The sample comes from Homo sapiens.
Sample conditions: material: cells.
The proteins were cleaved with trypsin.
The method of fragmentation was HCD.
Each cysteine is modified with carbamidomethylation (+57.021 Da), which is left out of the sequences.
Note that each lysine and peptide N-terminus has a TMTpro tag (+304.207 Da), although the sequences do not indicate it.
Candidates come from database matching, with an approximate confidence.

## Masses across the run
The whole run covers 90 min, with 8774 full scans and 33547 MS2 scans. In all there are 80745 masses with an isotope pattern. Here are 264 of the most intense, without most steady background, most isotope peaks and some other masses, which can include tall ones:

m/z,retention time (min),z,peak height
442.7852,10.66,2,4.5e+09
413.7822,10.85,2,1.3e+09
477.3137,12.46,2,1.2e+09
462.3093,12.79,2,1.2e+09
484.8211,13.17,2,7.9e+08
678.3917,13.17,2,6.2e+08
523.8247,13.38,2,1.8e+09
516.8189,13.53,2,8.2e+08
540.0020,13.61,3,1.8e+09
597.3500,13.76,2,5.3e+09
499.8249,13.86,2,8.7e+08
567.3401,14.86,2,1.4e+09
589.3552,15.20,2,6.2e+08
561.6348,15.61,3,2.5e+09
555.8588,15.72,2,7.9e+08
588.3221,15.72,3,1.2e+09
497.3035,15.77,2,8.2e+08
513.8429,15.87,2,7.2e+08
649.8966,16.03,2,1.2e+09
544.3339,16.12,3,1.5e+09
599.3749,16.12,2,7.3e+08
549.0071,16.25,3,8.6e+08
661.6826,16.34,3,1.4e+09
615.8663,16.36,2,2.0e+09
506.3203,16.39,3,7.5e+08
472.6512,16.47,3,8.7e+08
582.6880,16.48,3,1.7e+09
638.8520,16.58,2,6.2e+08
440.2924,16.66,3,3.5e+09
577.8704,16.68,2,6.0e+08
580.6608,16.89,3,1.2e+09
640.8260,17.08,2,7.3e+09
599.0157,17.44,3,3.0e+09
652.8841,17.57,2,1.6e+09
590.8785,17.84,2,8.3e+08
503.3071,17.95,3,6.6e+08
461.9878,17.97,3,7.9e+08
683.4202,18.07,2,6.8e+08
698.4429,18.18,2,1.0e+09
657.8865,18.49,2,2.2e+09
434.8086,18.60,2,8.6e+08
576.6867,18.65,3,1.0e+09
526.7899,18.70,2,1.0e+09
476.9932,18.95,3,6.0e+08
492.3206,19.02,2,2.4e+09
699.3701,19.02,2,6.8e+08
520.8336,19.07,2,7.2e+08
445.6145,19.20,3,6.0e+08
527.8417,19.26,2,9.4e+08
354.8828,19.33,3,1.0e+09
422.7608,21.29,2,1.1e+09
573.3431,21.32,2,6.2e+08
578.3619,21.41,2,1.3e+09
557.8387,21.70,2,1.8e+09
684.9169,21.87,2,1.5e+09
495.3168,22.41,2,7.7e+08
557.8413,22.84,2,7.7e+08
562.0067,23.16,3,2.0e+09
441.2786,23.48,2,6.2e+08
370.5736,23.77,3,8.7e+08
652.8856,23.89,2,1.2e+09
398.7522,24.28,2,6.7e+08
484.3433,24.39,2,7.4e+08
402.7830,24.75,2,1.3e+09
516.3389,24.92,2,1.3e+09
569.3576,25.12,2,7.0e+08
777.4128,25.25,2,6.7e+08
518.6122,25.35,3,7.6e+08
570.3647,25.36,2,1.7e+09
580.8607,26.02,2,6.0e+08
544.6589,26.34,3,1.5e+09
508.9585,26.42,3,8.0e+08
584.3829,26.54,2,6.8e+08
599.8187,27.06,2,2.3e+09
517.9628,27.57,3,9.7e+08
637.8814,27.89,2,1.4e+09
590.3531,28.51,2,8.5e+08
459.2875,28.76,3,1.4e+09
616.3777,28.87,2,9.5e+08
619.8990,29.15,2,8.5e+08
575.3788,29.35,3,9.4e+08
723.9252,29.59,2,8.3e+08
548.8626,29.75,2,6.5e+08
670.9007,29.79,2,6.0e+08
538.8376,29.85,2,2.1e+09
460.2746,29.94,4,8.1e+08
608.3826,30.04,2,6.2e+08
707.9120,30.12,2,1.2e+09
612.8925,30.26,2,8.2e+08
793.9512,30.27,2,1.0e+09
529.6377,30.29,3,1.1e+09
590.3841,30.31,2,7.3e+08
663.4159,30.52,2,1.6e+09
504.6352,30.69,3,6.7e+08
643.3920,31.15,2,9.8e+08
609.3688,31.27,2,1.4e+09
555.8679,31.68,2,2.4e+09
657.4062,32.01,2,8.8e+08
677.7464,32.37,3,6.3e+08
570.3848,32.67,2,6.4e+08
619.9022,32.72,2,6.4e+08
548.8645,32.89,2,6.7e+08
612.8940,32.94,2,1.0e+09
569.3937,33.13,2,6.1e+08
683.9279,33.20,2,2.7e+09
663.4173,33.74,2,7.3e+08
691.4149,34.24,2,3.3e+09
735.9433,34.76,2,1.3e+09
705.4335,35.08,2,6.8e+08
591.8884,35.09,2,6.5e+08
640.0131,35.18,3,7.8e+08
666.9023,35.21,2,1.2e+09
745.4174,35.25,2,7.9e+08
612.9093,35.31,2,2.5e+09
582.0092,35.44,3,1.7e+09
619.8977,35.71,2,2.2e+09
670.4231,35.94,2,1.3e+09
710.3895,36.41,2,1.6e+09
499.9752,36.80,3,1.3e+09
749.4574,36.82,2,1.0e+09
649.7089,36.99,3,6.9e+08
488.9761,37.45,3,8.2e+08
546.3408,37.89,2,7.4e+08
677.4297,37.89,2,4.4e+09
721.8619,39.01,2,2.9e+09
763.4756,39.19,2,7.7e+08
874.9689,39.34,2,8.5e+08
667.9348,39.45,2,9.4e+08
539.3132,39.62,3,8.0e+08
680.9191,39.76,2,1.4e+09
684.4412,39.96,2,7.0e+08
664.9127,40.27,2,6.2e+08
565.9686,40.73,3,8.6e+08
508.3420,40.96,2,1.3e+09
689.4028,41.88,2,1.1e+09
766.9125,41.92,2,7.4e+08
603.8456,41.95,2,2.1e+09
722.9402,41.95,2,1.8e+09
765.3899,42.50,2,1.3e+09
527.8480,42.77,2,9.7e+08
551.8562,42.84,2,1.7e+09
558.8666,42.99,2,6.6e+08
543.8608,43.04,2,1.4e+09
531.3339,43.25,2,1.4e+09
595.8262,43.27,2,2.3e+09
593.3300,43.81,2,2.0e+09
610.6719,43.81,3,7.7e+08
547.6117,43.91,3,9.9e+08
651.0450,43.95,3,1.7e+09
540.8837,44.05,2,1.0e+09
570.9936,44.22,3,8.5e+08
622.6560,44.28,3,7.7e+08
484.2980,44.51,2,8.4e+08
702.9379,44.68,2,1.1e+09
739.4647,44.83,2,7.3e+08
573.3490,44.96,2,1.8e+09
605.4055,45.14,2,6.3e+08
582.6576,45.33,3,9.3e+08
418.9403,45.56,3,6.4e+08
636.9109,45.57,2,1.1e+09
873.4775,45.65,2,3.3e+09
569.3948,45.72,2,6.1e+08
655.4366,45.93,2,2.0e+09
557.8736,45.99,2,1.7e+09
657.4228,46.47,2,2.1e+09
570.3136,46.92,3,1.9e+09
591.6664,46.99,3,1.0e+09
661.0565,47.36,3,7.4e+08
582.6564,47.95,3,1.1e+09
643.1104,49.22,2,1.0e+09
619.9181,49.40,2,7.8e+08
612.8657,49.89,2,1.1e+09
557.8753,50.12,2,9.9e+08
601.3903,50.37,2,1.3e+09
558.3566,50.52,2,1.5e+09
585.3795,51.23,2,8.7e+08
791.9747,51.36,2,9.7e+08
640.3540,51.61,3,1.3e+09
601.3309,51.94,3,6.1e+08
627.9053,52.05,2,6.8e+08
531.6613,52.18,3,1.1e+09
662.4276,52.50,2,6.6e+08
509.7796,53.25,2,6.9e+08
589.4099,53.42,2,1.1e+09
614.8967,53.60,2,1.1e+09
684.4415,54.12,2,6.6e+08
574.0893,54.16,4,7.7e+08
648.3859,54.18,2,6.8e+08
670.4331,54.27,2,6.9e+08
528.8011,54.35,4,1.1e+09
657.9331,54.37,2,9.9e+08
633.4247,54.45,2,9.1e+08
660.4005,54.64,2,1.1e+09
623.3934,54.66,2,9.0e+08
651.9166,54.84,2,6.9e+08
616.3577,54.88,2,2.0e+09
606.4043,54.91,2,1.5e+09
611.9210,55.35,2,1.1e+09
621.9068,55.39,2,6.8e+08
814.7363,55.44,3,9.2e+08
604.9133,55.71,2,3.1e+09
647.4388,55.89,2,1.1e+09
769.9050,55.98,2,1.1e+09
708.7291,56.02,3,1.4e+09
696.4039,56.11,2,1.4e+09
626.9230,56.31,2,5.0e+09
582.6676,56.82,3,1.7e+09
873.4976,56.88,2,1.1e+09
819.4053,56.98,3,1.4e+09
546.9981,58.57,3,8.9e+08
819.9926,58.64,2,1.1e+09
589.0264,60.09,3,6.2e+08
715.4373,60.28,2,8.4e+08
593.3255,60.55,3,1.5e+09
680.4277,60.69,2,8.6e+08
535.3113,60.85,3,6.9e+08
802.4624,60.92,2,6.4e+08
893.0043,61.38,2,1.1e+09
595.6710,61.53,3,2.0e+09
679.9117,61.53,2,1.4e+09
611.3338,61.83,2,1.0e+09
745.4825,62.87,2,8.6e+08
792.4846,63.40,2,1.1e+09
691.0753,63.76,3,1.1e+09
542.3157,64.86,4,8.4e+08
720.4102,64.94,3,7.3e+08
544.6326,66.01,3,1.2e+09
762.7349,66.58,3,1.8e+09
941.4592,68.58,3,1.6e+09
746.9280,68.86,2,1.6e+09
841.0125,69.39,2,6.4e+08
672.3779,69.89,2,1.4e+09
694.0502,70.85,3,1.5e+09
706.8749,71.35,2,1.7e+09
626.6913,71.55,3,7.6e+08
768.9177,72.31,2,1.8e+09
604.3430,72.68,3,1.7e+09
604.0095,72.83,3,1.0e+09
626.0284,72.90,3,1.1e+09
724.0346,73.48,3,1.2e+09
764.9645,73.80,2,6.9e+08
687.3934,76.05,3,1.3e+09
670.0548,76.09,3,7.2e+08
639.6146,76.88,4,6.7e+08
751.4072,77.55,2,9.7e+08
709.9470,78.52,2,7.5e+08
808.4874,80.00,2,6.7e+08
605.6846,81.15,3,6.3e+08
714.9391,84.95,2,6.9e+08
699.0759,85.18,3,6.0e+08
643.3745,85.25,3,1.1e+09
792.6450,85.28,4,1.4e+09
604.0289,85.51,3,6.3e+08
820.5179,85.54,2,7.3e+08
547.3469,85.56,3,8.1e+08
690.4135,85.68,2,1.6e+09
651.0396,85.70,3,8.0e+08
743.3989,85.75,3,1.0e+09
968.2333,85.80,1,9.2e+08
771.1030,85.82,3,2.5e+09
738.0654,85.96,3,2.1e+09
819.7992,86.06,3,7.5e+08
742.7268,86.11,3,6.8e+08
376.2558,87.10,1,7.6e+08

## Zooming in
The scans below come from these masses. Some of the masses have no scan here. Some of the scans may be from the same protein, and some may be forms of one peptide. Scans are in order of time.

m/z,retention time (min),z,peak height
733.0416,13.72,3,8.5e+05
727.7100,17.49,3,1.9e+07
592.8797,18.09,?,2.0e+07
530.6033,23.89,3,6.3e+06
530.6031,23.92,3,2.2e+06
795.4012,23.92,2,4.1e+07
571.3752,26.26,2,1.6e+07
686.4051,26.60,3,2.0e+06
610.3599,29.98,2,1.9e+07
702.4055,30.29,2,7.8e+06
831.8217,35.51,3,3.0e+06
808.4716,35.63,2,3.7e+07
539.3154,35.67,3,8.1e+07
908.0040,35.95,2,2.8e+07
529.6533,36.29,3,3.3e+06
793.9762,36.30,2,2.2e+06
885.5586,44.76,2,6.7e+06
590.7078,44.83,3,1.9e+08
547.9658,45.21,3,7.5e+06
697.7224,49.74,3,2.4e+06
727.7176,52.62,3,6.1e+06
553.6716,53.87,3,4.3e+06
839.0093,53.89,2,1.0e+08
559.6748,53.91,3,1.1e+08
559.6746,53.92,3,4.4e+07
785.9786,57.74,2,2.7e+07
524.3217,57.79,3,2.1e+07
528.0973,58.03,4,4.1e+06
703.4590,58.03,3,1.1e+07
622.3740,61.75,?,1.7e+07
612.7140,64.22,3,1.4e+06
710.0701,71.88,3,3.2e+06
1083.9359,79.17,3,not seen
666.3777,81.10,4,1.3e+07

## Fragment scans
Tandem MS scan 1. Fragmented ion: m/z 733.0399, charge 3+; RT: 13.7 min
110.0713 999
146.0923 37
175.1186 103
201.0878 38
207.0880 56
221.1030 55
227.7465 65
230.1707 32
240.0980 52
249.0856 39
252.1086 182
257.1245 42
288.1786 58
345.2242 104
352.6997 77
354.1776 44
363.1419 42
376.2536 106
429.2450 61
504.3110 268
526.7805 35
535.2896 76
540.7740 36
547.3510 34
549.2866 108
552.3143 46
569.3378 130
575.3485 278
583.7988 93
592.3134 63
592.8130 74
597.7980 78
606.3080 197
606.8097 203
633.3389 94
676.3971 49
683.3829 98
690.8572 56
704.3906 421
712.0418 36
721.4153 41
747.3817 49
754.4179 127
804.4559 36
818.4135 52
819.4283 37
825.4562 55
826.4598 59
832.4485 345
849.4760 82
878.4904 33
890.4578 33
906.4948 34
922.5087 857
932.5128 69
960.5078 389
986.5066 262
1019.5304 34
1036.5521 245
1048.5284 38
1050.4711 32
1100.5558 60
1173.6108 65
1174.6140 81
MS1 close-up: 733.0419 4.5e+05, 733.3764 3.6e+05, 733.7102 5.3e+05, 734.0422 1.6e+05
Possible identities:
1. AQAEQQHNPAANPTM(+15.99)IR, probability 0.99
From: CCR4-NOT transcription complex subunit 1 (CNOT1, A5YKK6)
Peak annotations: y(1)+ = 175.1186; y(5)+ = 633.3389; y(6)+ = 747.3817; y(7)+ = 818.4135; y(9)+ = 986.5066; y(10)+ = 1100.5558; b(1)+ = 376.2536; b(2)+ = 504.3110; b(3)+ = 575.3485; b(4)+ = 704.3906; b(5)+ = 832.4485; b(6)+ = 960.5078; b(7)++ = 549.2866; b(8)++ = 606.3080; y(5)-CH4SO+ = 569.3378; y(6)-CH4SO+ = 683.3829; y(7)-CH4SO+ = 754.4179; y(8)-CH4SO+ = 825.4562; y(9)-CH4SO+ = 922.5087; y(10)-CH4SO+ = 1036.5521; y(11)-CH4SO+ = 1173.6108; b(7)-NH3++ = 540.7740; b(8)-NH3++ = 597.7980; a(3)+ = 547.3510; a(4)+ = 676.3971; a(5)+ = 804.4559; a(6)+ = 932.5128; internal-AE = 201.0878; internal-HN = 252.1086; internal-QQ = 257.1245; internal-NPAA = 354.1776; imm H = 110.0713; b(8)++ M+1 = 606.8097; y(11)-CH4SO+ M+1 = 1174.6140

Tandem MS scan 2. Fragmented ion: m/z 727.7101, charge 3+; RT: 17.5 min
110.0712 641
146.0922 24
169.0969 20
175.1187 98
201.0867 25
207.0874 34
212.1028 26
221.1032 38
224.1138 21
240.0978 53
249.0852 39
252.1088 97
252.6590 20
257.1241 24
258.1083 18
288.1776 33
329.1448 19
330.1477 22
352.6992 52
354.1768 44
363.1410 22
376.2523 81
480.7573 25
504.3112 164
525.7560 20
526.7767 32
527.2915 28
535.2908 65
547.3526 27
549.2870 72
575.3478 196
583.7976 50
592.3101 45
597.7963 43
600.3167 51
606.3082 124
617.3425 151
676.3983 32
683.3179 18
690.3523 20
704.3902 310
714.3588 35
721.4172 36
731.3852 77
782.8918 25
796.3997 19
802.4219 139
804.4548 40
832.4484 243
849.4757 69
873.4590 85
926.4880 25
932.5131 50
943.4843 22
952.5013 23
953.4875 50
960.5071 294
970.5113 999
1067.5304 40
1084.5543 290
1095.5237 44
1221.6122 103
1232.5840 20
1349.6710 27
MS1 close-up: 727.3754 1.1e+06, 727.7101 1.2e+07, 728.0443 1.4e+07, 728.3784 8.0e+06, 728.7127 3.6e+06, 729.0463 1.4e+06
Against scan 1, the neutral mass is about 15.99 Da lighter. The peaks in common include scan 1's b(2)+, b(3)+, b(4)+, b(5)+, b(6)+, b(7)++, b(8)++ and y(1)+. Moved by the same mass: that scan's y(5)+ to 617.3425, y(6)+ to 731.3852, y(7)+ to 802.4219, y(9)+ to 970.5113, y(10)+ to 1084.5543.
Possible identities:
1. AQAEQQHNPAANPTMIR, probability 0.99
From: CCR4-NOT transcription complex subunit 1 (CNOT1, A5YKK6)
Peak annotations: y(1)+ = 175.1187; y(5)+ = 617.3425; y(6)+ = 731.3852; y(7)+ = 802.4219; y(8)+ = 873.4590; y(9)+ = 970.5113; y(10)+ = 1084.5543; y(11)+ = 1221.6122; y(12)+ = 1349.6710; b(1)+ = 376.2523; b(2)+ = 504.3112; b(3)+ = 575.3478; b(4)+ = 704.3902; b(5)+ = 832.4484; b(6)+ = 960.5071; b(7)++ = 549.2870; b(8)++ = 606.3082; b(10)++ = 690.3523; b(12)++ = 782.8918; y(5)-NH3+ = 600.3167; y(6)-NH3+ = 714.3588; y(9)-H2O+ = 952.5013; y(9)-NH3+ = 953.4875; y(10)-NH3+ = 1067.5304; b(6)-NH3+ = 943.4843; b(8)-NH3++ = 597.7963; a(3)+ = 547.3526; a(4)+ = 676.3983; a(5)+ = 804.4548; a(6)+ = 932.5131; internal-PA = 169.0969; internal-AE = 201.0867; internal-NP = 212.1028; internal-HN-CO = 224.1138; internal-EQ-H2O = 240.0978; internal-HN = 252.1088; internal-QQ = 257.1241; internal-EQ = 258.1083; internal-QAE = 329.1448; internal-PTM = 330.1477; internal-NPAA = 354.1768; imm H = 110.0712

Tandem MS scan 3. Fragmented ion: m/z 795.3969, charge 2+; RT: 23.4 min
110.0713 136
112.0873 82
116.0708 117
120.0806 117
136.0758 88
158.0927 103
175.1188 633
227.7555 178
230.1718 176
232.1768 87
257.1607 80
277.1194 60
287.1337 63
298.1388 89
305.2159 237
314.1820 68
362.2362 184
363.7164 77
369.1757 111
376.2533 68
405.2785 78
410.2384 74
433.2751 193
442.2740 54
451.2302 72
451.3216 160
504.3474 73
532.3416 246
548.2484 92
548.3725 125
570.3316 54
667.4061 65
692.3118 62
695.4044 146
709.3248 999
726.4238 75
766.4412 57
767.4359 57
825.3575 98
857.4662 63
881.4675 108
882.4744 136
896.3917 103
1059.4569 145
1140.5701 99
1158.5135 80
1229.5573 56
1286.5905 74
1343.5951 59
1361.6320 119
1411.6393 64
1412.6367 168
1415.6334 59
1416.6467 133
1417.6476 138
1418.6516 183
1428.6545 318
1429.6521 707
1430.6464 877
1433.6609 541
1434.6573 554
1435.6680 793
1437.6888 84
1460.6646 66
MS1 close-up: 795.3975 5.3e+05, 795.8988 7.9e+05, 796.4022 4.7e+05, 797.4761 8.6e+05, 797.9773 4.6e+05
Possible identities:
1. GAVYADSGNFER, probability 0.99
From: Protein fem-1 homolog A (FEM1A, Q9BSK4)
Peak annotations: y(1)+ = 175.1188; y(3)+ = 451.2302; y(6)+ = 709.3248; b(1)+ = 362.2362; b(2)+ = 433.2751; b(3)+ = 532.3416; b(4)+ = 695.4044; b(5)+ = 766.4412; b(6)+ = 881.4675; y(1)-NH3+ = 158.0927; y(2)-NH3+ = 287.1337; y(4)-NH3+ = 548.2484; a(2)+ = 405.2785; a(3)+ = 504.3474; a(4)+ = 667.4061; imm R-NH3 = 112.0873; imm F = 120.0806; imm Y = 136.0758; whole tag = 305.2159

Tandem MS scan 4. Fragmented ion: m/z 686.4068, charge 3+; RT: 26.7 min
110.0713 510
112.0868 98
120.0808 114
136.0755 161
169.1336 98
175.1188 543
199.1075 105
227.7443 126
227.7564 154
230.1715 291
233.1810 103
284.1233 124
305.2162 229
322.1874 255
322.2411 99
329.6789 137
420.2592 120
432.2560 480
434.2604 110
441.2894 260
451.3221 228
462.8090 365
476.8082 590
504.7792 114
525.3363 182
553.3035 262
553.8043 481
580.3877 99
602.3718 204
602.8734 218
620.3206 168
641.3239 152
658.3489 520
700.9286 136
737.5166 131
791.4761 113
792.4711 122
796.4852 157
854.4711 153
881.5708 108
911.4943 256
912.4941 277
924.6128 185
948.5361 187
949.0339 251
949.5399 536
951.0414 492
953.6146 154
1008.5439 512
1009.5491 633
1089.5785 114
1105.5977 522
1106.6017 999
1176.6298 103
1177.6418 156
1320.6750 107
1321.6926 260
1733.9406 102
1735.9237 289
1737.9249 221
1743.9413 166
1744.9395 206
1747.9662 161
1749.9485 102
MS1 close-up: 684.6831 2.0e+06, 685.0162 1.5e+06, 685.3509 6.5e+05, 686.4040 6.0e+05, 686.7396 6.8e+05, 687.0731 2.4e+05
Possible identities:
1. KGSAPPGPVPEGSIR, probability 0.99
From: Glutathione S-transferase omega-1 (GSTO1, P78417)
Peak annotations: y(1)+ = 175.1188; y(4)+ = 432.2560; y(6)+ = 658.3489; y(6)++ = 329.6789; y(8)+ = 854.4711; y(9)+ = 911.4943; y(10)+ = 1008.5439; y(10)++ = 504.7792; y(11)+ = 1105.5977; y(11)++ = 553.3035; y(12)+ = 1176.6298; y(14)+ = 1320.6750; b(1)+ = 737.5166; b(3)+ = 881.5708; b(3)++ = 441.2894; b(4)++ = 476.8082; b(5)++ = 525.3363; b(7)++ = 602.3718; y(6)-NH3+ = 641.3239; internal-PEG = 284.1233; imm R-NH3 = 112.0868; whole tag = 305.2162; b(7)++ M+1 = 602.8734; y(9)+ M+1 = 912.4941; y(10)+ M+1 = 1009.5491

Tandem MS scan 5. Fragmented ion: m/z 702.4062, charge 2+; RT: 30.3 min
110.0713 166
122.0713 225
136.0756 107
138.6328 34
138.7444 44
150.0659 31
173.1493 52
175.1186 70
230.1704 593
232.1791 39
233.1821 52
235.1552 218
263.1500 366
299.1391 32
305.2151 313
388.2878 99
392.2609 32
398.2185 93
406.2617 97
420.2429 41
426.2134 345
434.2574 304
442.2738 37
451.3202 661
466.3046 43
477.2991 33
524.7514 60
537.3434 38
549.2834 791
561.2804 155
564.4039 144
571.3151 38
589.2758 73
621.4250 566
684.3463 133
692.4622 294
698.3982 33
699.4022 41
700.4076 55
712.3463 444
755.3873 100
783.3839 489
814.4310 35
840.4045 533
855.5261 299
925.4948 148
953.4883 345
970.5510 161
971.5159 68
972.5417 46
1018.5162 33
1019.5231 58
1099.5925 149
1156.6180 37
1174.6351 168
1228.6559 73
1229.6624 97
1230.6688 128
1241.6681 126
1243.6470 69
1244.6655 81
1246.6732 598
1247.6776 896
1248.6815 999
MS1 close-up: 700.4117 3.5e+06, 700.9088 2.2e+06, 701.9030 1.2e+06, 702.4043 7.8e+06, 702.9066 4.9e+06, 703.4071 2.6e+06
Possible identities:
1. EDYAGLK, probability 0.99
From: Glutathione S-transferase omega-1 (GSTO1, P78417)
Peak annotations: y(1)+ = 451.3202; y(2)+ = 564.4039; y(3)+ = 621.4250; y(4)+ = 692.4622; y(5)+ = 855.5261; y(6)+ = 970.5510; b(1)+ = 434.2574; b(2)+ = 549.2834; b(3)+ = 712.3463; b(4)+ = 783.3839; b(5)+ = 840.4045; b(6)+ = 953.4883; a(1)+ = 406.2617; a(3)+ = 684.3463; a(4)+ = 755.3873; a(6)+ = 925.4948; imm Y = 136.0756; whole tag = 305.2151

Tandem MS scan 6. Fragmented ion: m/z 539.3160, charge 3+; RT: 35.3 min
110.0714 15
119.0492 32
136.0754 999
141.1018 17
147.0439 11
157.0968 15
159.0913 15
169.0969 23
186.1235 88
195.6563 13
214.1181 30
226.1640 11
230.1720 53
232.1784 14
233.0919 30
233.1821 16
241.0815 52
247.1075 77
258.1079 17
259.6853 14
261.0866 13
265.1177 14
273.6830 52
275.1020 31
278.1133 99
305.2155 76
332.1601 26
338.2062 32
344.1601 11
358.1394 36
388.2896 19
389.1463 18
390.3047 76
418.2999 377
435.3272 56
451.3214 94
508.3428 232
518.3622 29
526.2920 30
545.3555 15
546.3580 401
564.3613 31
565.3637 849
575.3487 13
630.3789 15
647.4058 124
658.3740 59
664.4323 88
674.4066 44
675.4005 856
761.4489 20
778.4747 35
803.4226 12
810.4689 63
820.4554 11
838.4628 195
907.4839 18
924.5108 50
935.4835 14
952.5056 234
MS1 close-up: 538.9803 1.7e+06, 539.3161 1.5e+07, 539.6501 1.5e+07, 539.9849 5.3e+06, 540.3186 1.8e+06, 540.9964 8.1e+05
Possible identities:
1. LQEYNVGGK, probability 0.99
From: Large proline-rich protein BAG6 (BAG6, P46379)
Peak annotations: y(1)+ = 451.3214; y(1)++ = 226.1640; y(2)+ = 508.3428; y(3)+ = 565.3637; y(4)+ = 664.4323; y(5)+ = 778.4747; b(1)+ = 418.2999; b(2)+ = 546.3580; b(3)+ = 675.4005; b(4)+ = 838.4628; b(5)+ = 952.5056; y(5)-NH3+ = 761.4489; y(6)-NH3+ = 924.5108; b(3)-NH3+ = 658.3740; b(4)-H2O+ = 820.4554; b(5)-NH3+ = 935.4835; a(1)+ = 390.3047; a(2)+ = 518.3622; a(3)+ = 647.4058; a(4)+ = 810.4689; internal-VG = 157.0968; internal-NV-CO = 186.1235; internal-NV = 214.1181; internal-QE = 258.1079; internal-YN = 278.1133; imm Y = 136.0754; whole tag = 305.2155

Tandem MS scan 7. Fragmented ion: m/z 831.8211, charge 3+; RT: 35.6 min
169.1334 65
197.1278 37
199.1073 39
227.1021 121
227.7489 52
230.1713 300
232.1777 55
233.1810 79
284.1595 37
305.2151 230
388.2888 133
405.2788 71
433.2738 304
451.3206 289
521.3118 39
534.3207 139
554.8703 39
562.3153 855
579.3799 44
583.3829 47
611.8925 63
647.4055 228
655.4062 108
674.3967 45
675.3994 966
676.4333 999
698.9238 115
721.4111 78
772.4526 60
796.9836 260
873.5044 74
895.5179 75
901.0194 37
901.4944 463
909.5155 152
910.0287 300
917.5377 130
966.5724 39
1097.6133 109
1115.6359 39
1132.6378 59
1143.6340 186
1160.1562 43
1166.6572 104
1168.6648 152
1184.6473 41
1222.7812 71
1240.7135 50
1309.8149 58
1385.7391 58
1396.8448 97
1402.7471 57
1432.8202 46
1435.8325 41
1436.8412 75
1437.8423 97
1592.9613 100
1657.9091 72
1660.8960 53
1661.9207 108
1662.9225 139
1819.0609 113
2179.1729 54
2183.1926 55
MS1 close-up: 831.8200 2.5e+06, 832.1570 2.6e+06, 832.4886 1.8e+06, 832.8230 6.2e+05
Possible identities:
1. QELPEPVSSGGKPQK, probability 0.99
From: Protein FAM193B (FAM193B, Q96PV7)
Peak annotations: y(1)+ = 451.3206; y(2)+ = 579.3799; y(3)+ = 676.4333; y(4)++ = 554.8703; y(5)++ = 583.3829; y(6)+ = 1222.7812; y(6)++ = 611.8925; y(7)+ = 1309.8149; y(7)++ = 655.4062; y(8)+ = 1396.8448; y(8)++ = 698.9238; y(10)+ = 1592.9613; y(10)++ = 796.9836; y(12)+ = 1819.0609; y(12)++ = 910.0287; y(13)++ = 966.5724; b(1)+ = 433.2738; b(2)+ = 562.3153; b(3)+ = 675.3994; b(4)+ = 772.4526; b(5)+ = 901.4944; b(7)+ = 1097.6133; b(8)+ = 1184.6473; b(12)++ = 909.5155; a(1)+ = 405.2788; a(2)+ = 534.3207; a(3)+ = 647.4055; a(5)+ = 873.5044; internal-PV-CO = 169.1334; internal-PV = 197.1278; internal-PE-CO = 199.1073; internal-PE = 227.1021; internal-PVS = 284.1595; whole tag = 305.2151

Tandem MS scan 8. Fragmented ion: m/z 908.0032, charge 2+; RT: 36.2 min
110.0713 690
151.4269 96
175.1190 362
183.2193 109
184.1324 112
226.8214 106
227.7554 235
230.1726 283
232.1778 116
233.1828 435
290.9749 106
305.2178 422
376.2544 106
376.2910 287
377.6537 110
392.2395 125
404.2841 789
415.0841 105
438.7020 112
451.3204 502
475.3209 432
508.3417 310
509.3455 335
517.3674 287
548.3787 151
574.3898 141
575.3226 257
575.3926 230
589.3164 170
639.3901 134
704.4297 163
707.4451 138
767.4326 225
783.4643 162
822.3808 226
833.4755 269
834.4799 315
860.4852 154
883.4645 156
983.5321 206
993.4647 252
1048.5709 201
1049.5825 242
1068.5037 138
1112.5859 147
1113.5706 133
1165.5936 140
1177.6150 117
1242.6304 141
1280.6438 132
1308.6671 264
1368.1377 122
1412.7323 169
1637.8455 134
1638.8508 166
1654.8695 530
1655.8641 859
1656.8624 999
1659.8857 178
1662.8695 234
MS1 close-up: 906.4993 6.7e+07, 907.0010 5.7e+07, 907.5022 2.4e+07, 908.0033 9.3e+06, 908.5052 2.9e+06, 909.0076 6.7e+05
Possible identities: unidentified

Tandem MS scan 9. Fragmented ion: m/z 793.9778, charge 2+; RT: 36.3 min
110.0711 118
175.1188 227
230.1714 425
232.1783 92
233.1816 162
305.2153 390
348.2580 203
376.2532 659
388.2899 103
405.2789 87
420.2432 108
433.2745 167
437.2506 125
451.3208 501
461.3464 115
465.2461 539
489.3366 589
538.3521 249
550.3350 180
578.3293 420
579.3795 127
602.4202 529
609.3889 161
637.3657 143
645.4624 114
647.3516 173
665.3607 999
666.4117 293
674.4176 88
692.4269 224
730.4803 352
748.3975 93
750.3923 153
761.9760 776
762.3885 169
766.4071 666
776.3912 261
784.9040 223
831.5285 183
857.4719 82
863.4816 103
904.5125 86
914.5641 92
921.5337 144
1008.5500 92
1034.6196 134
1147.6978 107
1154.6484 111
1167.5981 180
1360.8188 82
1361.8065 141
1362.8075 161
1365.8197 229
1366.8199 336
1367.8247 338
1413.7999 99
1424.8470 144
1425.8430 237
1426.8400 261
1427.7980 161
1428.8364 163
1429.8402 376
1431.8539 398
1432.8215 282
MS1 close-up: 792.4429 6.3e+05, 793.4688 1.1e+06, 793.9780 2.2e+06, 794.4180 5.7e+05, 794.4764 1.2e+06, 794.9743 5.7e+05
Possible identities:
1. ALLQTM(+15.99)ASK, probability 0.99
From: HEAT repeat-containing protein 3 (HEATR3, Q7Z4Q2)
Peak annotations: y(1)+ = 451.3208; y(2)+ = 538.3521; y(3)+ = 609.3889; y(5)+ = 857.4719; b(1)+ = 376.2532; b(2)+ = 489.3366; b(3)+ = 602.4202; b(4)+ = 730.4803; b(5)+ = 831.5285; y(4)-CH4SO+ = 692.4269; y(6)-CH4SO+ = 921.5337; y(7)-CH4SO+ = 1034.6196; y(8)-CH4SO+ = 1147.6978; b(6)-CH4SO+ = 914.5641; a(1)+ = 348.2580; a(2)+ = 461.3464; precursor-CH4SO++ = 761.9760; whole tag = 305.2153

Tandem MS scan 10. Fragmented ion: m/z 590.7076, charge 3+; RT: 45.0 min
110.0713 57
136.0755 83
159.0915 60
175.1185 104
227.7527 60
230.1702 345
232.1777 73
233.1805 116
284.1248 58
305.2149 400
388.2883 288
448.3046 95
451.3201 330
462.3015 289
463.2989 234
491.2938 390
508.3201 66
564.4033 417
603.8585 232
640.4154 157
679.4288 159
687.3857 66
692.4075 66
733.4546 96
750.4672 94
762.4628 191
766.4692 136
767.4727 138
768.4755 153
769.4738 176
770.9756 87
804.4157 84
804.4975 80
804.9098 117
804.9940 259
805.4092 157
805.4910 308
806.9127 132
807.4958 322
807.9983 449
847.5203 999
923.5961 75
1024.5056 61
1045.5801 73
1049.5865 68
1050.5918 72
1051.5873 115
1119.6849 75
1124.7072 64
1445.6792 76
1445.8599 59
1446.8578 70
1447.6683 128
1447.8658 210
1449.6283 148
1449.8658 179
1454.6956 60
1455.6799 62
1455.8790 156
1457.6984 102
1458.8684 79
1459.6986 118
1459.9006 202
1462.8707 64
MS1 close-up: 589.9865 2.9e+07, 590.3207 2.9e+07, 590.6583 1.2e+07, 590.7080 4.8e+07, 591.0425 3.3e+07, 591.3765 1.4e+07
Possible identities:
1. WKPADLK, probability 0.99
From: 3-hydroxyisobutyryl-CoA hydrolase, mitochondrial (HIBCH, Q6NVY1)
Peak annotations: y(1)+ = 451.3201; y(2)+ = 564.4033; y(3)+ = 679.4288; y(4)+ = 750.4672; y(5)+ = 847.5203; y(6)++ = 640.4154; b(1)+ = 491.2938; b(2)+ = 923.5961; b(2)++ = 462.3015; b(5)++ = 603.8585; a(1)+ = 463.2989; internal-PAD = 284.1248; imm W = 159.0915; whole tag = 305.2149

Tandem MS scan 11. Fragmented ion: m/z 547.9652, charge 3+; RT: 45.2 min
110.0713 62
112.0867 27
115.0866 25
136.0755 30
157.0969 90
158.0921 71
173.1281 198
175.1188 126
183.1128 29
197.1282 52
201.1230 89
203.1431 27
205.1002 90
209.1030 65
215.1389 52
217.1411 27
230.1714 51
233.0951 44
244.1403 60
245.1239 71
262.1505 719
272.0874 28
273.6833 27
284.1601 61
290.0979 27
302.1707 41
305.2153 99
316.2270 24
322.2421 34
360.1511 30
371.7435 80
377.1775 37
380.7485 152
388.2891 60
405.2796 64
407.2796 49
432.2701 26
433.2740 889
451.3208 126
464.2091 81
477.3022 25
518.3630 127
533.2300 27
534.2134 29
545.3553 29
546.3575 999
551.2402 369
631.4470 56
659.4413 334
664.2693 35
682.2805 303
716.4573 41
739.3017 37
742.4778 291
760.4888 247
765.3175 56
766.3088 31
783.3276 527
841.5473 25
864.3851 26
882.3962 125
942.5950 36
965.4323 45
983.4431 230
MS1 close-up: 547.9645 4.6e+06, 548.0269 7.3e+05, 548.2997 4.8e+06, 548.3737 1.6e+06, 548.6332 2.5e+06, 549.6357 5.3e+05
Possible identities:
1. QLITVTMSSDSR, probability 0.99
From: Pyruvate dehydrogenase protein X component, mitochondrial (PDHX, O00330)
Peak annotations: y(1)+ = 175.1188; y(2)+ = 262.1505; y(3)+ = 377.1775; y(4)+ = 464.2091; y(5)+ = 551.2402; y(6)+ = 682.2805; y(7)+ = 783.3276; y(8)+ = 882.3962; y(9)+ = 983.4431; b(1)+ = 433.2740; b(2)+ = 546.3575; b(3)+ = 659.4413; b(4)+ = 760.4888; y(1)-NH3+ = 158.0921; y(2)-H2O+ = 244.1403; y(2)-NH3+ = 245.1239; y(3)-NH3+ = 360.1511; y(5)-H2O+ = 533.2300; y(5)-NH3+ = 534.2134; y(6)-H2O+ = 664.2693; y(7)-H2O+ = 765.3175; y(7)-NH3+ = 766.3088; y(8)-H2O+ = 864.3851; y(9)-H2O+ = 965.4323; b(4)-H2O+ = 742.4778; b(5)-H2O+ = 841.5473; b(6)-H2O+ = 942.5950; a(1)+ = 405.2796; a(2)+ = 518.3630; a(3)+ = 631.4470; internal-TV-CO = 173.1281; internal-TV-H2O = 183.1128; internal-IT-H2O = 197.1282; internal-TV = 201.1230; internal-TM-CO = 205.1002; internal-IT = 215.1389; internal-TM = 233.0951; internal-SSD-H2O = 272.0874; internal-TVT-H2O = 284.1601; internal-SSD = 290.0979; internal-TVT = 302.1707; imm R-NH3 = 112.0867; whole tag = 305.2153

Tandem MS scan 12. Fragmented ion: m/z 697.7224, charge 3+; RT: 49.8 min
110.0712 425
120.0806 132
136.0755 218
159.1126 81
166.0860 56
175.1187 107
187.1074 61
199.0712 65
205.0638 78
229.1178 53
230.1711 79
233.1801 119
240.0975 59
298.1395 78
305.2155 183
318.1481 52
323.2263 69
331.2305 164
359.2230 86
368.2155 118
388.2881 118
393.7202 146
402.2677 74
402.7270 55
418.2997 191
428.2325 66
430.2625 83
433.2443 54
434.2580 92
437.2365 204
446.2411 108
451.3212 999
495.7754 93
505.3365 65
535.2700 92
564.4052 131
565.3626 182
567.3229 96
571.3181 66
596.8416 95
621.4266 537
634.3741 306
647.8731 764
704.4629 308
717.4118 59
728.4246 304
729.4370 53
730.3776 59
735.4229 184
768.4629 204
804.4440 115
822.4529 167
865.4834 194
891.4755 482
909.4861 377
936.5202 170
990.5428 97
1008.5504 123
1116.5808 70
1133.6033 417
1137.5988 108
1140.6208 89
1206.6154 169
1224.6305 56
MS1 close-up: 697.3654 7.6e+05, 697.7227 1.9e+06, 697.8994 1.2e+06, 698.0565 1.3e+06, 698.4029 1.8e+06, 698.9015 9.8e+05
Possible identities:
1. ISETSSVESVM(+15.99)GIK, probability 0.99
From: Homeobox protein TGIF1 (TGIF1, Q15583)
Peak annotations: y(1)+ = 451.3212; y(2)+ = 564.4052; y(3)+ = 621.4266; y(4)+ = 768.4629; b(1)+ = 418.2997; b(2)+ = 505.3365; b(3)+ = 634.3741; b(4)+ = 735.4229; b(5)+ = 822.4529; b(6)+ = 909.4861; b(7)+ = 1008.5504; b(8)+ = 1137.5988; b(9)+ = 1224.6305; y(4)-CH4SO+ = 704.4629; b(4)-H2O+ = 717.4118; b(5)-H2O+ = 804.4440; b(6)-H2O+ = 891.4755; b(7)-H2O+ = 990.5428; b(9)-H2O+ = 1206.6154; internal-SV-CO = 159.1126; internal-SV = 187.1074; internal-M(+15.99)G = 205.0638; internal-VE = 229.1178; internal-M(+15.99)GI = 318.1481; whole tag = 305.2155

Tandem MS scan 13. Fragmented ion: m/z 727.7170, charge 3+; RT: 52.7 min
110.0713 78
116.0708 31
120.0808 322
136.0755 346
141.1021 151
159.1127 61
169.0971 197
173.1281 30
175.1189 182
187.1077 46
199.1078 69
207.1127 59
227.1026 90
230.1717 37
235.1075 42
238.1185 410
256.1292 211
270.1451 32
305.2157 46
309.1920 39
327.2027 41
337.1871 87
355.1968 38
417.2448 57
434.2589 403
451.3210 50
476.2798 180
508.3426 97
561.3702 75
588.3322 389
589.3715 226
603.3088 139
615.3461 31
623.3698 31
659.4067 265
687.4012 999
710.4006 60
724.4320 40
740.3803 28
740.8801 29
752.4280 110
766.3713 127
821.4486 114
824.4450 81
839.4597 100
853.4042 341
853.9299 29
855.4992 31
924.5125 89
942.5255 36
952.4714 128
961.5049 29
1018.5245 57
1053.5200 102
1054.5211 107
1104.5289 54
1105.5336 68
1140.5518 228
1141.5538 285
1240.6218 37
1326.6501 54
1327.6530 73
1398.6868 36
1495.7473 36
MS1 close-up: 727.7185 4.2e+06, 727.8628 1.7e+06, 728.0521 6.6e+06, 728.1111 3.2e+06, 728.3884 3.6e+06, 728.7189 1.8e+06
Possible identities:
1. EPGVPASVSTVSYGELER, probability 0.99
From: Isoform 2 of Myosin-14 (MYH14, Q7Z406-2)
Peak annotations: y(1)+ = 175.1189; y(3)+ = 417.2448; y(5)+ = 603.3088; y(6)+ = 766.3713; y(7)+ = 853.4042; y(8)+ = 952.4714; y(9)+ = 1053.5200; y(10)+ = 1140.5518; y(12)+ = 1326.6501; b(1)+ = 434.2589; b(3)+ = 588.3322; b(4)+ = 687.4012; b(7)+ = 942.5255; b(7)-H2O+ = 924.5125; a(4)+ = 659.4067; internal-PA-CO = 141.1021; internal-SV-CO = 159.1127; internal-PA = 169.0971; internal-SV = 187.1077; internal-PAS-H2O = 238.1185; internal-PAS = 256.1292; internal-VPAS = 355.1968; imm Y = 136.0755; whole tag = 305.2157; y(9)+ M+1 = 1054.5211; y(10)+ M+1 = 1141.5538; y(12)+ M+1 = 1327.6530

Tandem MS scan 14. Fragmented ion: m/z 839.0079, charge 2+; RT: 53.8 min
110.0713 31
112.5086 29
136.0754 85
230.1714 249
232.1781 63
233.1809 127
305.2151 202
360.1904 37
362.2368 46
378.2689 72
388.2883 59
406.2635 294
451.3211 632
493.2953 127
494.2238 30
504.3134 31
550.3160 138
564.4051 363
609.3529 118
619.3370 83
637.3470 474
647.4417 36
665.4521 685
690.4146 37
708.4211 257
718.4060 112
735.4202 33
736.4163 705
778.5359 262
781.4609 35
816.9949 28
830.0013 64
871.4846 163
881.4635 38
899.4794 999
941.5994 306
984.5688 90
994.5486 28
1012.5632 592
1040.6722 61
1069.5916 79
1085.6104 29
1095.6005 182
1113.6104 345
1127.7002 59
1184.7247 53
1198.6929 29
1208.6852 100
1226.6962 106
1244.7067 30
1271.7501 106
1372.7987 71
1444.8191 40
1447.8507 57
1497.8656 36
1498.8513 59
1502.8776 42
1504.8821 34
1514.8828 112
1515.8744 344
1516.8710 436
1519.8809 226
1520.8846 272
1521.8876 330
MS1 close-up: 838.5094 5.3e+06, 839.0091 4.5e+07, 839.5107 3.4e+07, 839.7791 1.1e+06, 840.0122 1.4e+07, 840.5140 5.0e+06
Possible identities:
1. TSGSVYITLK, probability 0.99
From: Signal recognition particle 14 kDa protein (SRP14, P37108)
Peak annotations: y(1)+ = 451.3211; y(2)+ = 564.4051; y(3)+ = 665.4521; y(4)+ = 778.5359; y(5)+ = 941.5994; y(6)+ = 1040.6722; y(7)+ = 1127.7002; y(8)+ = 1184.7247; y(9)+ = 1271.7501; b(1)+ = 406.2635; b(2)+ = 493.2953; b(3)+ = 550.3160; b(4)+ = 637.3470; b(5)+ = 736.4163; b(6)+ = 899.4794; b(7)+ = 1012.5632; b(8)+ = 1113.6104; b(9)+ = 1226.6962; y(3)-H2O+ = 647.4417; b(4)-H2O+ = 619.3370; b(5)-H2O+ = 718.4060; b(6)-H2O+ = 881.4635; b(7)-H2O+ = 994.5486; b(8)-H2O+ = 1095.6005; b(9)-H2O+ = 1208.6852; a(1)+ = 378.2689; a(4)+ = 609.3529; a(5)+ = 708.4211; a(6)+ = 871.4846; a(7)+ = 984.5688; a(8)+ = 1085.6104; a(9)+ = 1198.6929; precursor-H2O++ = 830.0013; imm Y = 136.0754; whole tag = 305.2151

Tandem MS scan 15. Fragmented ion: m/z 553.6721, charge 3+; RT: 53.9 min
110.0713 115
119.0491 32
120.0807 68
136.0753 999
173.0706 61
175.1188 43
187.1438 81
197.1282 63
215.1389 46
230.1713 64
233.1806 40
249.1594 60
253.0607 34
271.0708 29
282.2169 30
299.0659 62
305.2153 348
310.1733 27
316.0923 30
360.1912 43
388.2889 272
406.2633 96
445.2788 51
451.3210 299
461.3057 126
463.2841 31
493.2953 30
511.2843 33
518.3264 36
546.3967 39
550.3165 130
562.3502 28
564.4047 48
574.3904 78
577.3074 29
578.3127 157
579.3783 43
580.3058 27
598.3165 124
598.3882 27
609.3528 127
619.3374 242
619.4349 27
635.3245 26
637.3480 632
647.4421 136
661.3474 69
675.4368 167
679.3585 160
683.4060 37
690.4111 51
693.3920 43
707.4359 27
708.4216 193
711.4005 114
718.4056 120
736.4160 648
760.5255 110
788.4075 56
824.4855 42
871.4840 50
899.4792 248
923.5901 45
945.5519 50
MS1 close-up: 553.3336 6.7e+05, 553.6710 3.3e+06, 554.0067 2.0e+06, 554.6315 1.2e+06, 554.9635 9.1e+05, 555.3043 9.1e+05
Against scan 14, the neutral mass is about 18.01 Da lighter. The peaks in common include scan 14's b(1)+, b(2)+, b(3)+, b(4)+, b(5)+, b(6)+, y(1)+ and y(2)+. Shifted by that mass: that scan's y(3)+ to 647.4421, y(4)+ to 760.5255, y(5)+ to 923.5901.
Possible identities:
1. TSGSVYIT(-18.01)LK, probability 0.90
From: Signal recognition particle 14 kDa protein (SRP14, P37108)
Peak annotations: y(1)+ = 451.3210; y(2)+ = 564.4047; y(3)+ = 647.4421; y(4)+ = 760.5255; y(5)+ = 923.5901; b(1)+ = 406.2633; b(2)+ = 493.2953; b(3)+ = 550.3165; b(4)+ = 637.3480; b(5)+ = 736.4160; b(6)+ = 899.4792; y(2)-H2O+ = 546.3967; b(4)-H2O+ = 619.3374; b(5)-H2O+ = 718.4056; a(4)+ = 609.3528; a(5)+ = 708.4216; a(6)+ = 871.4840; internal-IT(-18.01) = 197.1282; internal-YIT(-18.01) = 360.1912; imm Y = 136.0753; whole tag = 305.2153

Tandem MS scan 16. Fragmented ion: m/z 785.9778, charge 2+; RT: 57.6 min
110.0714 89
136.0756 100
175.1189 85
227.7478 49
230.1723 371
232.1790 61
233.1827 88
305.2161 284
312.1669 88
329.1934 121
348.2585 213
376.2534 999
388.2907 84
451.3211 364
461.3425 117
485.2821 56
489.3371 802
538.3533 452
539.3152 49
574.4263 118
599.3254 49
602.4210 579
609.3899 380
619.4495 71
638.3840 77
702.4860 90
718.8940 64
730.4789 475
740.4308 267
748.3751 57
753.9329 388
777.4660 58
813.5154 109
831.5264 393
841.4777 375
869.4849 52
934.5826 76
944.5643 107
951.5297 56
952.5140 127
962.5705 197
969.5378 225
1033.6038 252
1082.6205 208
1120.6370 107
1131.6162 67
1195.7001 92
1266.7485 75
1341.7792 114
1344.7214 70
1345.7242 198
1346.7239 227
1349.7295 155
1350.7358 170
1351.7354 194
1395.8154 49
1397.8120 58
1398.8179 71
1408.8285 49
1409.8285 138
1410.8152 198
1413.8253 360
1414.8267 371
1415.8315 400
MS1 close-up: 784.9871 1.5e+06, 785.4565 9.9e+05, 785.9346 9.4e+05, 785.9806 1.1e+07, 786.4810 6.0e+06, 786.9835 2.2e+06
Relative to scan 9, the neutral mass is about 16.00 Da lighter. The peaks in common include scan 9's b(1)+, b(2)+, b(3)+, b(4)+, b(5)+, y(1)+, y(2)+ and y(3)+. Moved by the same mass: that scan's y(5)+ to 841.4777.
Possible identities:
1. ALLQTMASK, probability 0.99
From: HEAT repeat-containing protein 3 (HEATR3, Q7Z4Q2)
Peak annotations: y(1)+ = 451.3211; y(2)+ = 538.3533; y(3)+ = 609.3899; y(4)+ = 740.4308; y(5)+ = 841.4777; y(6)+ = 969.5378; y(7)+ = 1082.6205; y(8)+ = 1195.7001; b(1)+ = 376.2534; b(2)+ = 489.3371; b(3)+ = 602.4210; b(4)+ = 730.4789; b(5)+ = 831.5264; b(6)+ = 962.5705; b(7)+ = 1033.6038; b(8)+ = 1120.6370; y(6)-H2O+ = 951.5297; y(6)-NH3+ = 952.5140; b(5)-H2O+ = 813.5154; b(6)-H2O+ = 944.5643; a(1)+ = 348.2585; a(2)+ = 461.3425; a(3)+ = 574.4263; a(4)+ = 702.4860; precursor-NH3++ = 777.4660; whole tag = 305.2161

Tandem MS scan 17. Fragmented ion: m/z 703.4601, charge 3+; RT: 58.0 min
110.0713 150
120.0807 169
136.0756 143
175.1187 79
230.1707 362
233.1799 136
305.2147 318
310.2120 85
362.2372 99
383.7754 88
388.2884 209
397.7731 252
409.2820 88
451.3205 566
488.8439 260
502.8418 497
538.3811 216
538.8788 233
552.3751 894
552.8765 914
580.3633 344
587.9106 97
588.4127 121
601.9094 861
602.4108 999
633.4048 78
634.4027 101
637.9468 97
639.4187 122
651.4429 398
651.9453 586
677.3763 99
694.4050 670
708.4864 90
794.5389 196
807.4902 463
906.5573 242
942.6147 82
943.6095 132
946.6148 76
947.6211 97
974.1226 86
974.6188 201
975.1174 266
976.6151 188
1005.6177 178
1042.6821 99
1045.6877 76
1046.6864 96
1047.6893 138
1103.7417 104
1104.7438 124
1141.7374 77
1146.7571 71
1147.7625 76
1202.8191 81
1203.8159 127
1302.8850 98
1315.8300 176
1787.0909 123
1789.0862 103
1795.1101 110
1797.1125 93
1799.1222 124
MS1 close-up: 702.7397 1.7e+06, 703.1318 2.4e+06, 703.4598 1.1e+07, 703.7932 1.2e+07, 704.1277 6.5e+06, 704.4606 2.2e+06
Possible identities:
1. GKPLVVVINEK, probability 0.99
From: UDP-N-acetylglucosamine transferase subunit ALG13 (ALG13, Q9NP73)
Peak annotations: y(1)+ = 451.3205; y(2)+ = 580.3633; y(3)+ = 694.4050; y(4)+ = 807.4902; y(5)+ = 906.5573; y(6)+ = 1005.6177; b(1)+ = 362.2372; b(2)+ = 794.5389; b(2)++ = 397.7731; b(4)++ = 502.8418; b(5)+ = 1103.7417; b(5)++ = 552.3751; b(6)+ = 1202.8191; b(6)++ = 601.9094; b(7)++ = 651.4429; y(3)-NH3+ = 677.3763; internal-PLV = 310.2120; internal-PLVV = 409.2820; whole tag = 305.2147; b(5)++ M+1 = 552.8765; b(6)++ M+1 = 602.4108; b(7)++ M+1 = 651.9453; b(5)+ M+1 = 1104.7438

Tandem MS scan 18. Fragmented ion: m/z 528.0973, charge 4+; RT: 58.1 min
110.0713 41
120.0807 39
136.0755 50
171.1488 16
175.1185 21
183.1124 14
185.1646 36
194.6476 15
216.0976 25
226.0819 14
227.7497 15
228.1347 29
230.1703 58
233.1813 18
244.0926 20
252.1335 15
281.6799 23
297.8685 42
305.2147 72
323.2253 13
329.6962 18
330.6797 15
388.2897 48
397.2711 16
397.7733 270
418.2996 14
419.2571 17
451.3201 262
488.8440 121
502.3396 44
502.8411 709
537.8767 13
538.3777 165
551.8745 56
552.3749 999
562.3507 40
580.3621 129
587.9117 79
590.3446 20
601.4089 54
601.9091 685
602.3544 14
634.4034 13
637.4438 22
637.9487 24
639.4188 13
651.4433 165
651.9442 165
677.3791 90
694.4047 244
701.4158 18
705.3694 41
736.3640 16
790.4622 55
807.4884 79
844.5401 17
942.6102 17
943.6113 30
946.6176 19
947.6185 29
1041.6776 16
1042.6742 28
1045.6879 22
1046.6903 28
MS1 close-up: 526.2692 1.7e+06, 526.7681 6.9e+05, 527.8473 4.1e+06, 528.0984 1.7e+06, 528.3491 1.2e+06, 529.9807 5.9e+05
Possible identities:
1. GKPLVVVINEK isolated at M+1, probability 0.99
From: UDP-N-acetylglucosamine transferase subunit ALG13 (ALG13, Q9NP73)
Peak annotations: y(1)+ = 451.3201; y(2)+ = 580.3621; y(3)+ = 694.4047; y(4)+ = 807.4884; b(2)++ = 397.7733; b(4)++ = 502.8411; b(5)++ = 552.3749; b(6)++ = 601.9091; b(7)++ = 651.4433; y(2)-H2O+ = 562.3507; y(2)-H2O++ = 281.6799; y(3)-NH3+ = 677.3791; y(4)-NH3+ = 790.4622; internal-NE-CO = 216.0976; internal-NE-H2O = 226.0819; internal-IN = 228.1347; internal-NE = 244.0926; whole tag = 305.2147; b(7)++ M+1 = 651.9442

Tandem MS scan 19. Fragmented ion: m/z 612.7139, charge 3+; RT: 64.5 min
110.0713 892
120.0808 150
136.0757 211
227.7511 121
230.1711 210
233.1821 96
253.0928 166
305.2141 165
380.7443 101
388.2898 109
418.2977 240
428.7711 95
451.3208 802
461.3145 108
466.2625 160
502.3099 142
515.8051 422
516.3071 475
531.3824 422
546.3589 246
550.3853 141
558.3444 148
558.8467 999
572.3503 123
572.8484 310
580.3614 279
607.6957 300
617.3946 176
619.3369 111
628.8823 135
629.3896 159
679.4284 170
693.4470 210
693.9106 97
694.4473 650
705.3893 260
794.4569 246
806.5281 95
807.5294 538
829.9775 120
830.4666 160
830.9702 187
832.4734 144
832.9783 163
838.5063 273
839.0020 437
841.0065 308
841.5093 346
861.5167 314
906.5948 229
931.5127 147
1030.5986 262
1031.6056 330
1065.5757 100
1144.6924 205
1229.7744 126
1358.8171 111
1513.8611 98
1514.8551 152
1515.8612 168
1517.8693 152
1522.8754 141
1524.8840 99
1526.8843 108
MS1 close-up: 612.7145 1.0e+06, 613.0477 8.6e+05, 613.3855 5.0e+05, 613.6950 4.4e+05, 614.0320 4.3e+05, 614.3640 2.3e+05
Possible identities:
1. RPMVIEIIEK, probability 0.95
From: Complex I assembly factor TMEM126B, mitochondrial (TMEM126B, Q8IUX1)
Peak annotations: y(1)+ = 451.3208; y(2)+ = 580.3614; y(3)+ = 693.4470; y(4)+ = 806.5281; b(1)+ = 461.3145; b(6)+ = 1030.5986; b(6)++ = 515.8051; b(7)++ = 572.3503; b(8)++ = 628.8823; whole tag = 305.2141; b(6)++ M+1 = 516.3071; b(8)++ M+1 = 629.3896; b(6)+ M+1 = 1031.6056

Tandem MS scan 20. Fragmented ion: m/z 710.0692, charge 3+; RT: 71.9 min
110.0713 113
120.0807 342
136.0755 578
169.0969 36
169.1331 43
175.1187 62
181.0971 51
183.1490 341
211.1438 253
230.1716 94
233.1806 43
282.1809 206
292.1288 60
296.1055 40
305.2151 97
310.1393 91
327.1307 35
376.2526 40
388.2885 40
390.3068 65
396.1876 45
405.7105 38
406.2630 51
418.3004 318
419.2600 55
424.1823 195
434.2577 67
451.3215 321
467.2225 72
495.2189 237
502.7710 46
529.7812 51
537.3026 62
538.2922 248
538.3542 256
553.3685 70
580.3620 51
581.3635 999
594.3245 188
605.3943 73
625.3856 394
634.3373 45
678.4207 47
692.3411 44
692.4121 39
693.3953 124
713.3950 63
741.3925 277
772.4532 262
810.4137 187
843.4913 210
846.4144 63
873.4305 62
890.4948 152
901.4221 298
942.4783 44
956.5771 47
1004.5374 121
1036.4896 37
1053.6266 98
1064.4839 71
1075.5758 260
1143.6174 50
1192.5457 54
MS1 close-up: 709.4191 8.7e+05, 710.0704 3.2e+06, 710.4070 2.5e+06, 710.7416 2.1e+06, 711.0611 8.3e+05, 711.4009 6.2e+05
Possible identities:
1. LYPPDNAPLAFSSK, probability 0.99
From: Isoform 2 of Splicing regulatory glutamine/lysine-rich protein 1 (SREK1, Q8WXA9-2)
Peak annotations: y(1)+ = 451.3215; y(2)+ = 538.3542; y(3)+ = 625.3856; y(4)+ = 772.4532; y(5)+ = 843.4913; y(6)+ = 956.5771; y(7)+ = 1053.6266; b(1)+ = 418.3004; b(2)+ = 581.3635; b(3)+ = 678.4207; b(5)+ = 890.4948; b(6)+ = 1004.5374; b(7)+ = 1075.5758; a(1)+ = 390.3068; a(2)+ = 553.3685; internal-AP = 169.0969; internal-PL-CO = 183.1490; internal-PL = 211.1438; internal-APL = 282.1809; internal-PPD = 310.1393; internal-PDN = 327.1307; internal-PPDN = 424.1823; internal-PPDNA = 495.2189; imm F = 120.0807; imm Y = 136.0755; whole tag = 305.2151

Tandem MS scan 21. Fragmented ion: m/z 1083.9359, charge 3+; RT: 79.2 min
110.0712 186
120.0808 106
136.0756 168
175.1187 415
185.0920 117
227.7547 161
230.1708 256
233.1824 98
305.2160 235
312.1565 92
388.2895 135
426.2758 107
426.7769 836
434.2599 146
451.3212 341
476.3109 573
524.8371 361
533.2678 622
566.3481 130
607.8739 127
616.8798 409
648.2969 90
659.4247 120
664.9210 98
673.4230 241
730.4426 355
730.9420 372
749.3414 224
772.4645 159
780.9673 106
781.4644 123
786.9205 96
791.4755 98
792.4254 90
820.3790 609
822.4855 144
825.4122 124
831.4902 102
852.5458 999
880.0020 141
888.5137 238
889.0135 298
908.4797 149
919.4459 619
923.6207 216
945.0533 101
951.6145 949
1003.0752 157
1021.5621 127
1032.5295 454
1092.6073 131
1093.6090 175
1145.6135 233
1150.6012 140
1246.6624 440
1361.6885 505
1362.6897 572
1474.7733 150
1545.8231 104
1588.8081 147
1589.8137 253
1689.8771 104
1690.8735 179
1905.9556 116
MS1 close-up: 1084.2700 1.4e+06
Possible identities:
1. KDVPPSINTTNIDTLLVATDQTER, probability 0.99
From: CCR4-NOT transcription complex subunit 1 (CNOT1, A5YKK6)
Peak annotations: y(1)+ = 175.1187; y(4)+ = 533.2678; y(5)+ = 648.2969; y(6)+ = 749.3414; y(7)+ = 820.3790; y(8)+ = 919.4459; y(9)+ = 1032.5295; y(10)+ = 1145.6135; y(11)+ = 1246.6624; y(12)+ = 1361.6885; y(13)+ = 1474.7733; y(14)+ = 1588.8081; y(15)+ = 1689.8771; b(2)+ = 852.5458; b(2)++ = 426.7769; b(3)+ = 951.6145; b(3)++ = 476.3109; b(4)++ = 524.8371; b(6)++ = 616.8798; b(7)++ = 673.4230; b(8)++ = 730.4426; b(9)++ = 780.9673; b(10)++ = 831.4902; b(11)++ = 888.5137; b(12)++ = 945.0533; b(6)-H2O++ = 607.8739; b(10)-H2O++ = 822.4855; b(11)-NH3++ = 880.0020; a(3)+ = 923.6207; internal-PS = 185.0920; internal-DVP = 312.1565; whole tag = 305.2160; b(8)++ M+1 = 730.9420; b(9)++ M+1 = 781.4644; b(11)++ M+1 = 889.0135; y(12)+ M+1 = 1362.6897; y(14)+ M+1 = 1589.8137; y(15)+ M+1 = 1690.8735

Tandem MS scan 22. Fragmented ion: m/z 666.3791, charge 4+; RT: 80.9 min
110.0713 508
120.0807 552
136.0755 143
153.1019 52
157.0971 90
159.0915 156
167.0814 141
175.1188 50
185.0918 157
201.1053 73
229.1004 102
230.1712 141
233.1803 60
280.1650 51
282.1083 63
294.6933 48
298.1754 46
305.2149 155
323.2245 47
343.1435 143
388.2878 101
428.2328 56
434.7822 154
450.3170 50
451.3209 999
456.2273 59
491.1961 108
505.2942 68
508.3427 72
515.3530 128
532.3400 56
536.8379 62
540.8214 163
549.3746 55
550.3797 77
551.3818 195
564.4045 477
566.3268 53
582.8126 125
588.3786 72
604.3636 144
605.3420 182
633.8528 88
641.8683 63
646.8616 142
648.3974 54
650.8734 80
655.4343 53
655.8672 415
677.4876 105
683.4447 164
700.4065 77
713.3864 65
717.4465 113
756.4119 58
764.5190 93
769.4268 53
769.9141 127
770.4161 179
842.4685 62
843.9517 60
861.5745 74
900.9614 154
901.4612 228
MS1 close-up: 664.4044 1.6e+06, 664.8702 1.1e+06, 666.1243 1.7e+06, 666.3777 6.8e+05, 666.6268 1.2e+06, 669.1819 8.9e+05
Possible identities: unassigned

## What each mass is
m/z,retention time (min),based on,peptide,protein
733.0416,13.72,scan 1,AQAEQQHNPAANPTM(+15.99)IR,CNOT1
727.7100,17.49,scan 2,AQAEQQHNPAANPTMIR,CNOT1
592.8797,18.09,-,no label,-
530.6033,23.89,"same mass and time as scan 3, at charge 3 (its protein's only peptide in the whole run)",GAVYADSGNFER,FEM1A (rests on one peptide)
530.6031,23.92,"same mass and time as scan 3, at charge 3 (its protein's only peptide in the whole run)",GAVYADSGNFER,FEM1A (rests on one peptide)
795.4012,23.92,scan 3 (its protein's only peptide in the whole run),GAVYADSGNFER,FEM1A (rests on one peptide)
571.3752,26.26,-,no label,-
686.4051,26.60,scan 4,KGSAPPGPVPEGSIR,GSTO1
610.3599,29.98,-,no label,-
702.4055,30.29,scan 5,EDYAGLK,GSTO1
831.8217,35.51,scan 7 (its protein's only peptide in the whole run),QELPEPVSSGGKPQK,FAM193B (rests on one peptide)
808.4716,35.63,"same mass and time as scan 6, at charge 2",LQEYNVGGK,BAG6
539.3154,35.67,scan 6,LQEYNVGGK,BAG6
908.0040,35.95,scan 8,no label,-
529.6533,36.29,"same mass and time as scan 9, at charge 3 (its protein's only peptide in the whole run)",ALLQTM(+15.99)ASK,HEATR3 (rests on one peptide)
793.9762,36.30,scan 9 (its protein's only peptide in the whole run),ALLQTM(+15.99)ASK,HEATR3 (rests on one peptide)
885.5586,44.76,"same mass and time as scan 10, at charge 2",WKPADLK,HIBCH
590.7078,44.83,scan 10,WKPADLK,HIBCH
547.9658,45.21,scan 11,QLITVTMSSDSR,PDHX
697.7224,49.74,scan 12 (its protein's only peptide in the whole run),ISETSSVESVM(+15.99)GIK,TGIF1 (rests on one peptide)
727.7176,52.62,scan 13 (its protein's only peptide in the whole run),EPGVPASVSTVSYGELER,MYH14 (rests on one peptide)
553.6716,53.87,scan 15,TSGSVYIT(-18.01)LK,SRP14
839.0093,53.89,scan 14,TSGSVYITLK,SRP14
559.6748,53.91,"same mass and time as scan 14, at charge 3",TSGSVYITLK,SRP14
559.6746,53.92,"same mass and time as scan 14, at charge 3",TSGSVYITLK,SRP14
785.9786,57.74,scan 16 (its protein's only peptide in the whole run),ALLQTMASK,HEATR3 (rests on one peptide)
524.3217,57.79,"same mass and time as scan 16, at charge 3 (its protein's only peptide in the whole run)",ALLQTMASK,HEATR3 (rests on one peptide)
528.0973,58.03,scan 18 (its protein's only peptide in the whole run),GKPLVVVINEK isolated at M+1,ALG13 (rests on one peptide)
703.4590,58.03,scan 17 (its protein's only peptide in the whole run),GKPLVVVINEK,ALG13 (rests on one peptide)
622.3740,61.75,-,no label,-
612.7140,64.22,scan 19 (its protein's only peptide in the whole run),RPMVIEIIEK,TMEM126B (rests on one peptide)
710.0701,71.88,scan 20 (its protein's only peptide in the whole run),LYPPDNAPLAFSSK,SREK1 (rests on one peptide)
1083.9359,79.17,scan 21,KDVPPSINTTNIDTLLVATDQTER,CNOT1
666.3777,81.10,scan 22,no label,-

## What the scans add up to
- Scans 1, 2 and 21: 2 peptides of CCR4-NOT transcription complex subunit 1 (CNOT1, A5YKK6). These scans cover residues 1064-1087 and 1913-1929 of its 2376 residues.
- Scans 4 and 5: 2 peptides of Glutathione S-transferase omega-1 (GSTO1, P78417). These scans cover residues 11-25 and 137-143 of its 241 residues.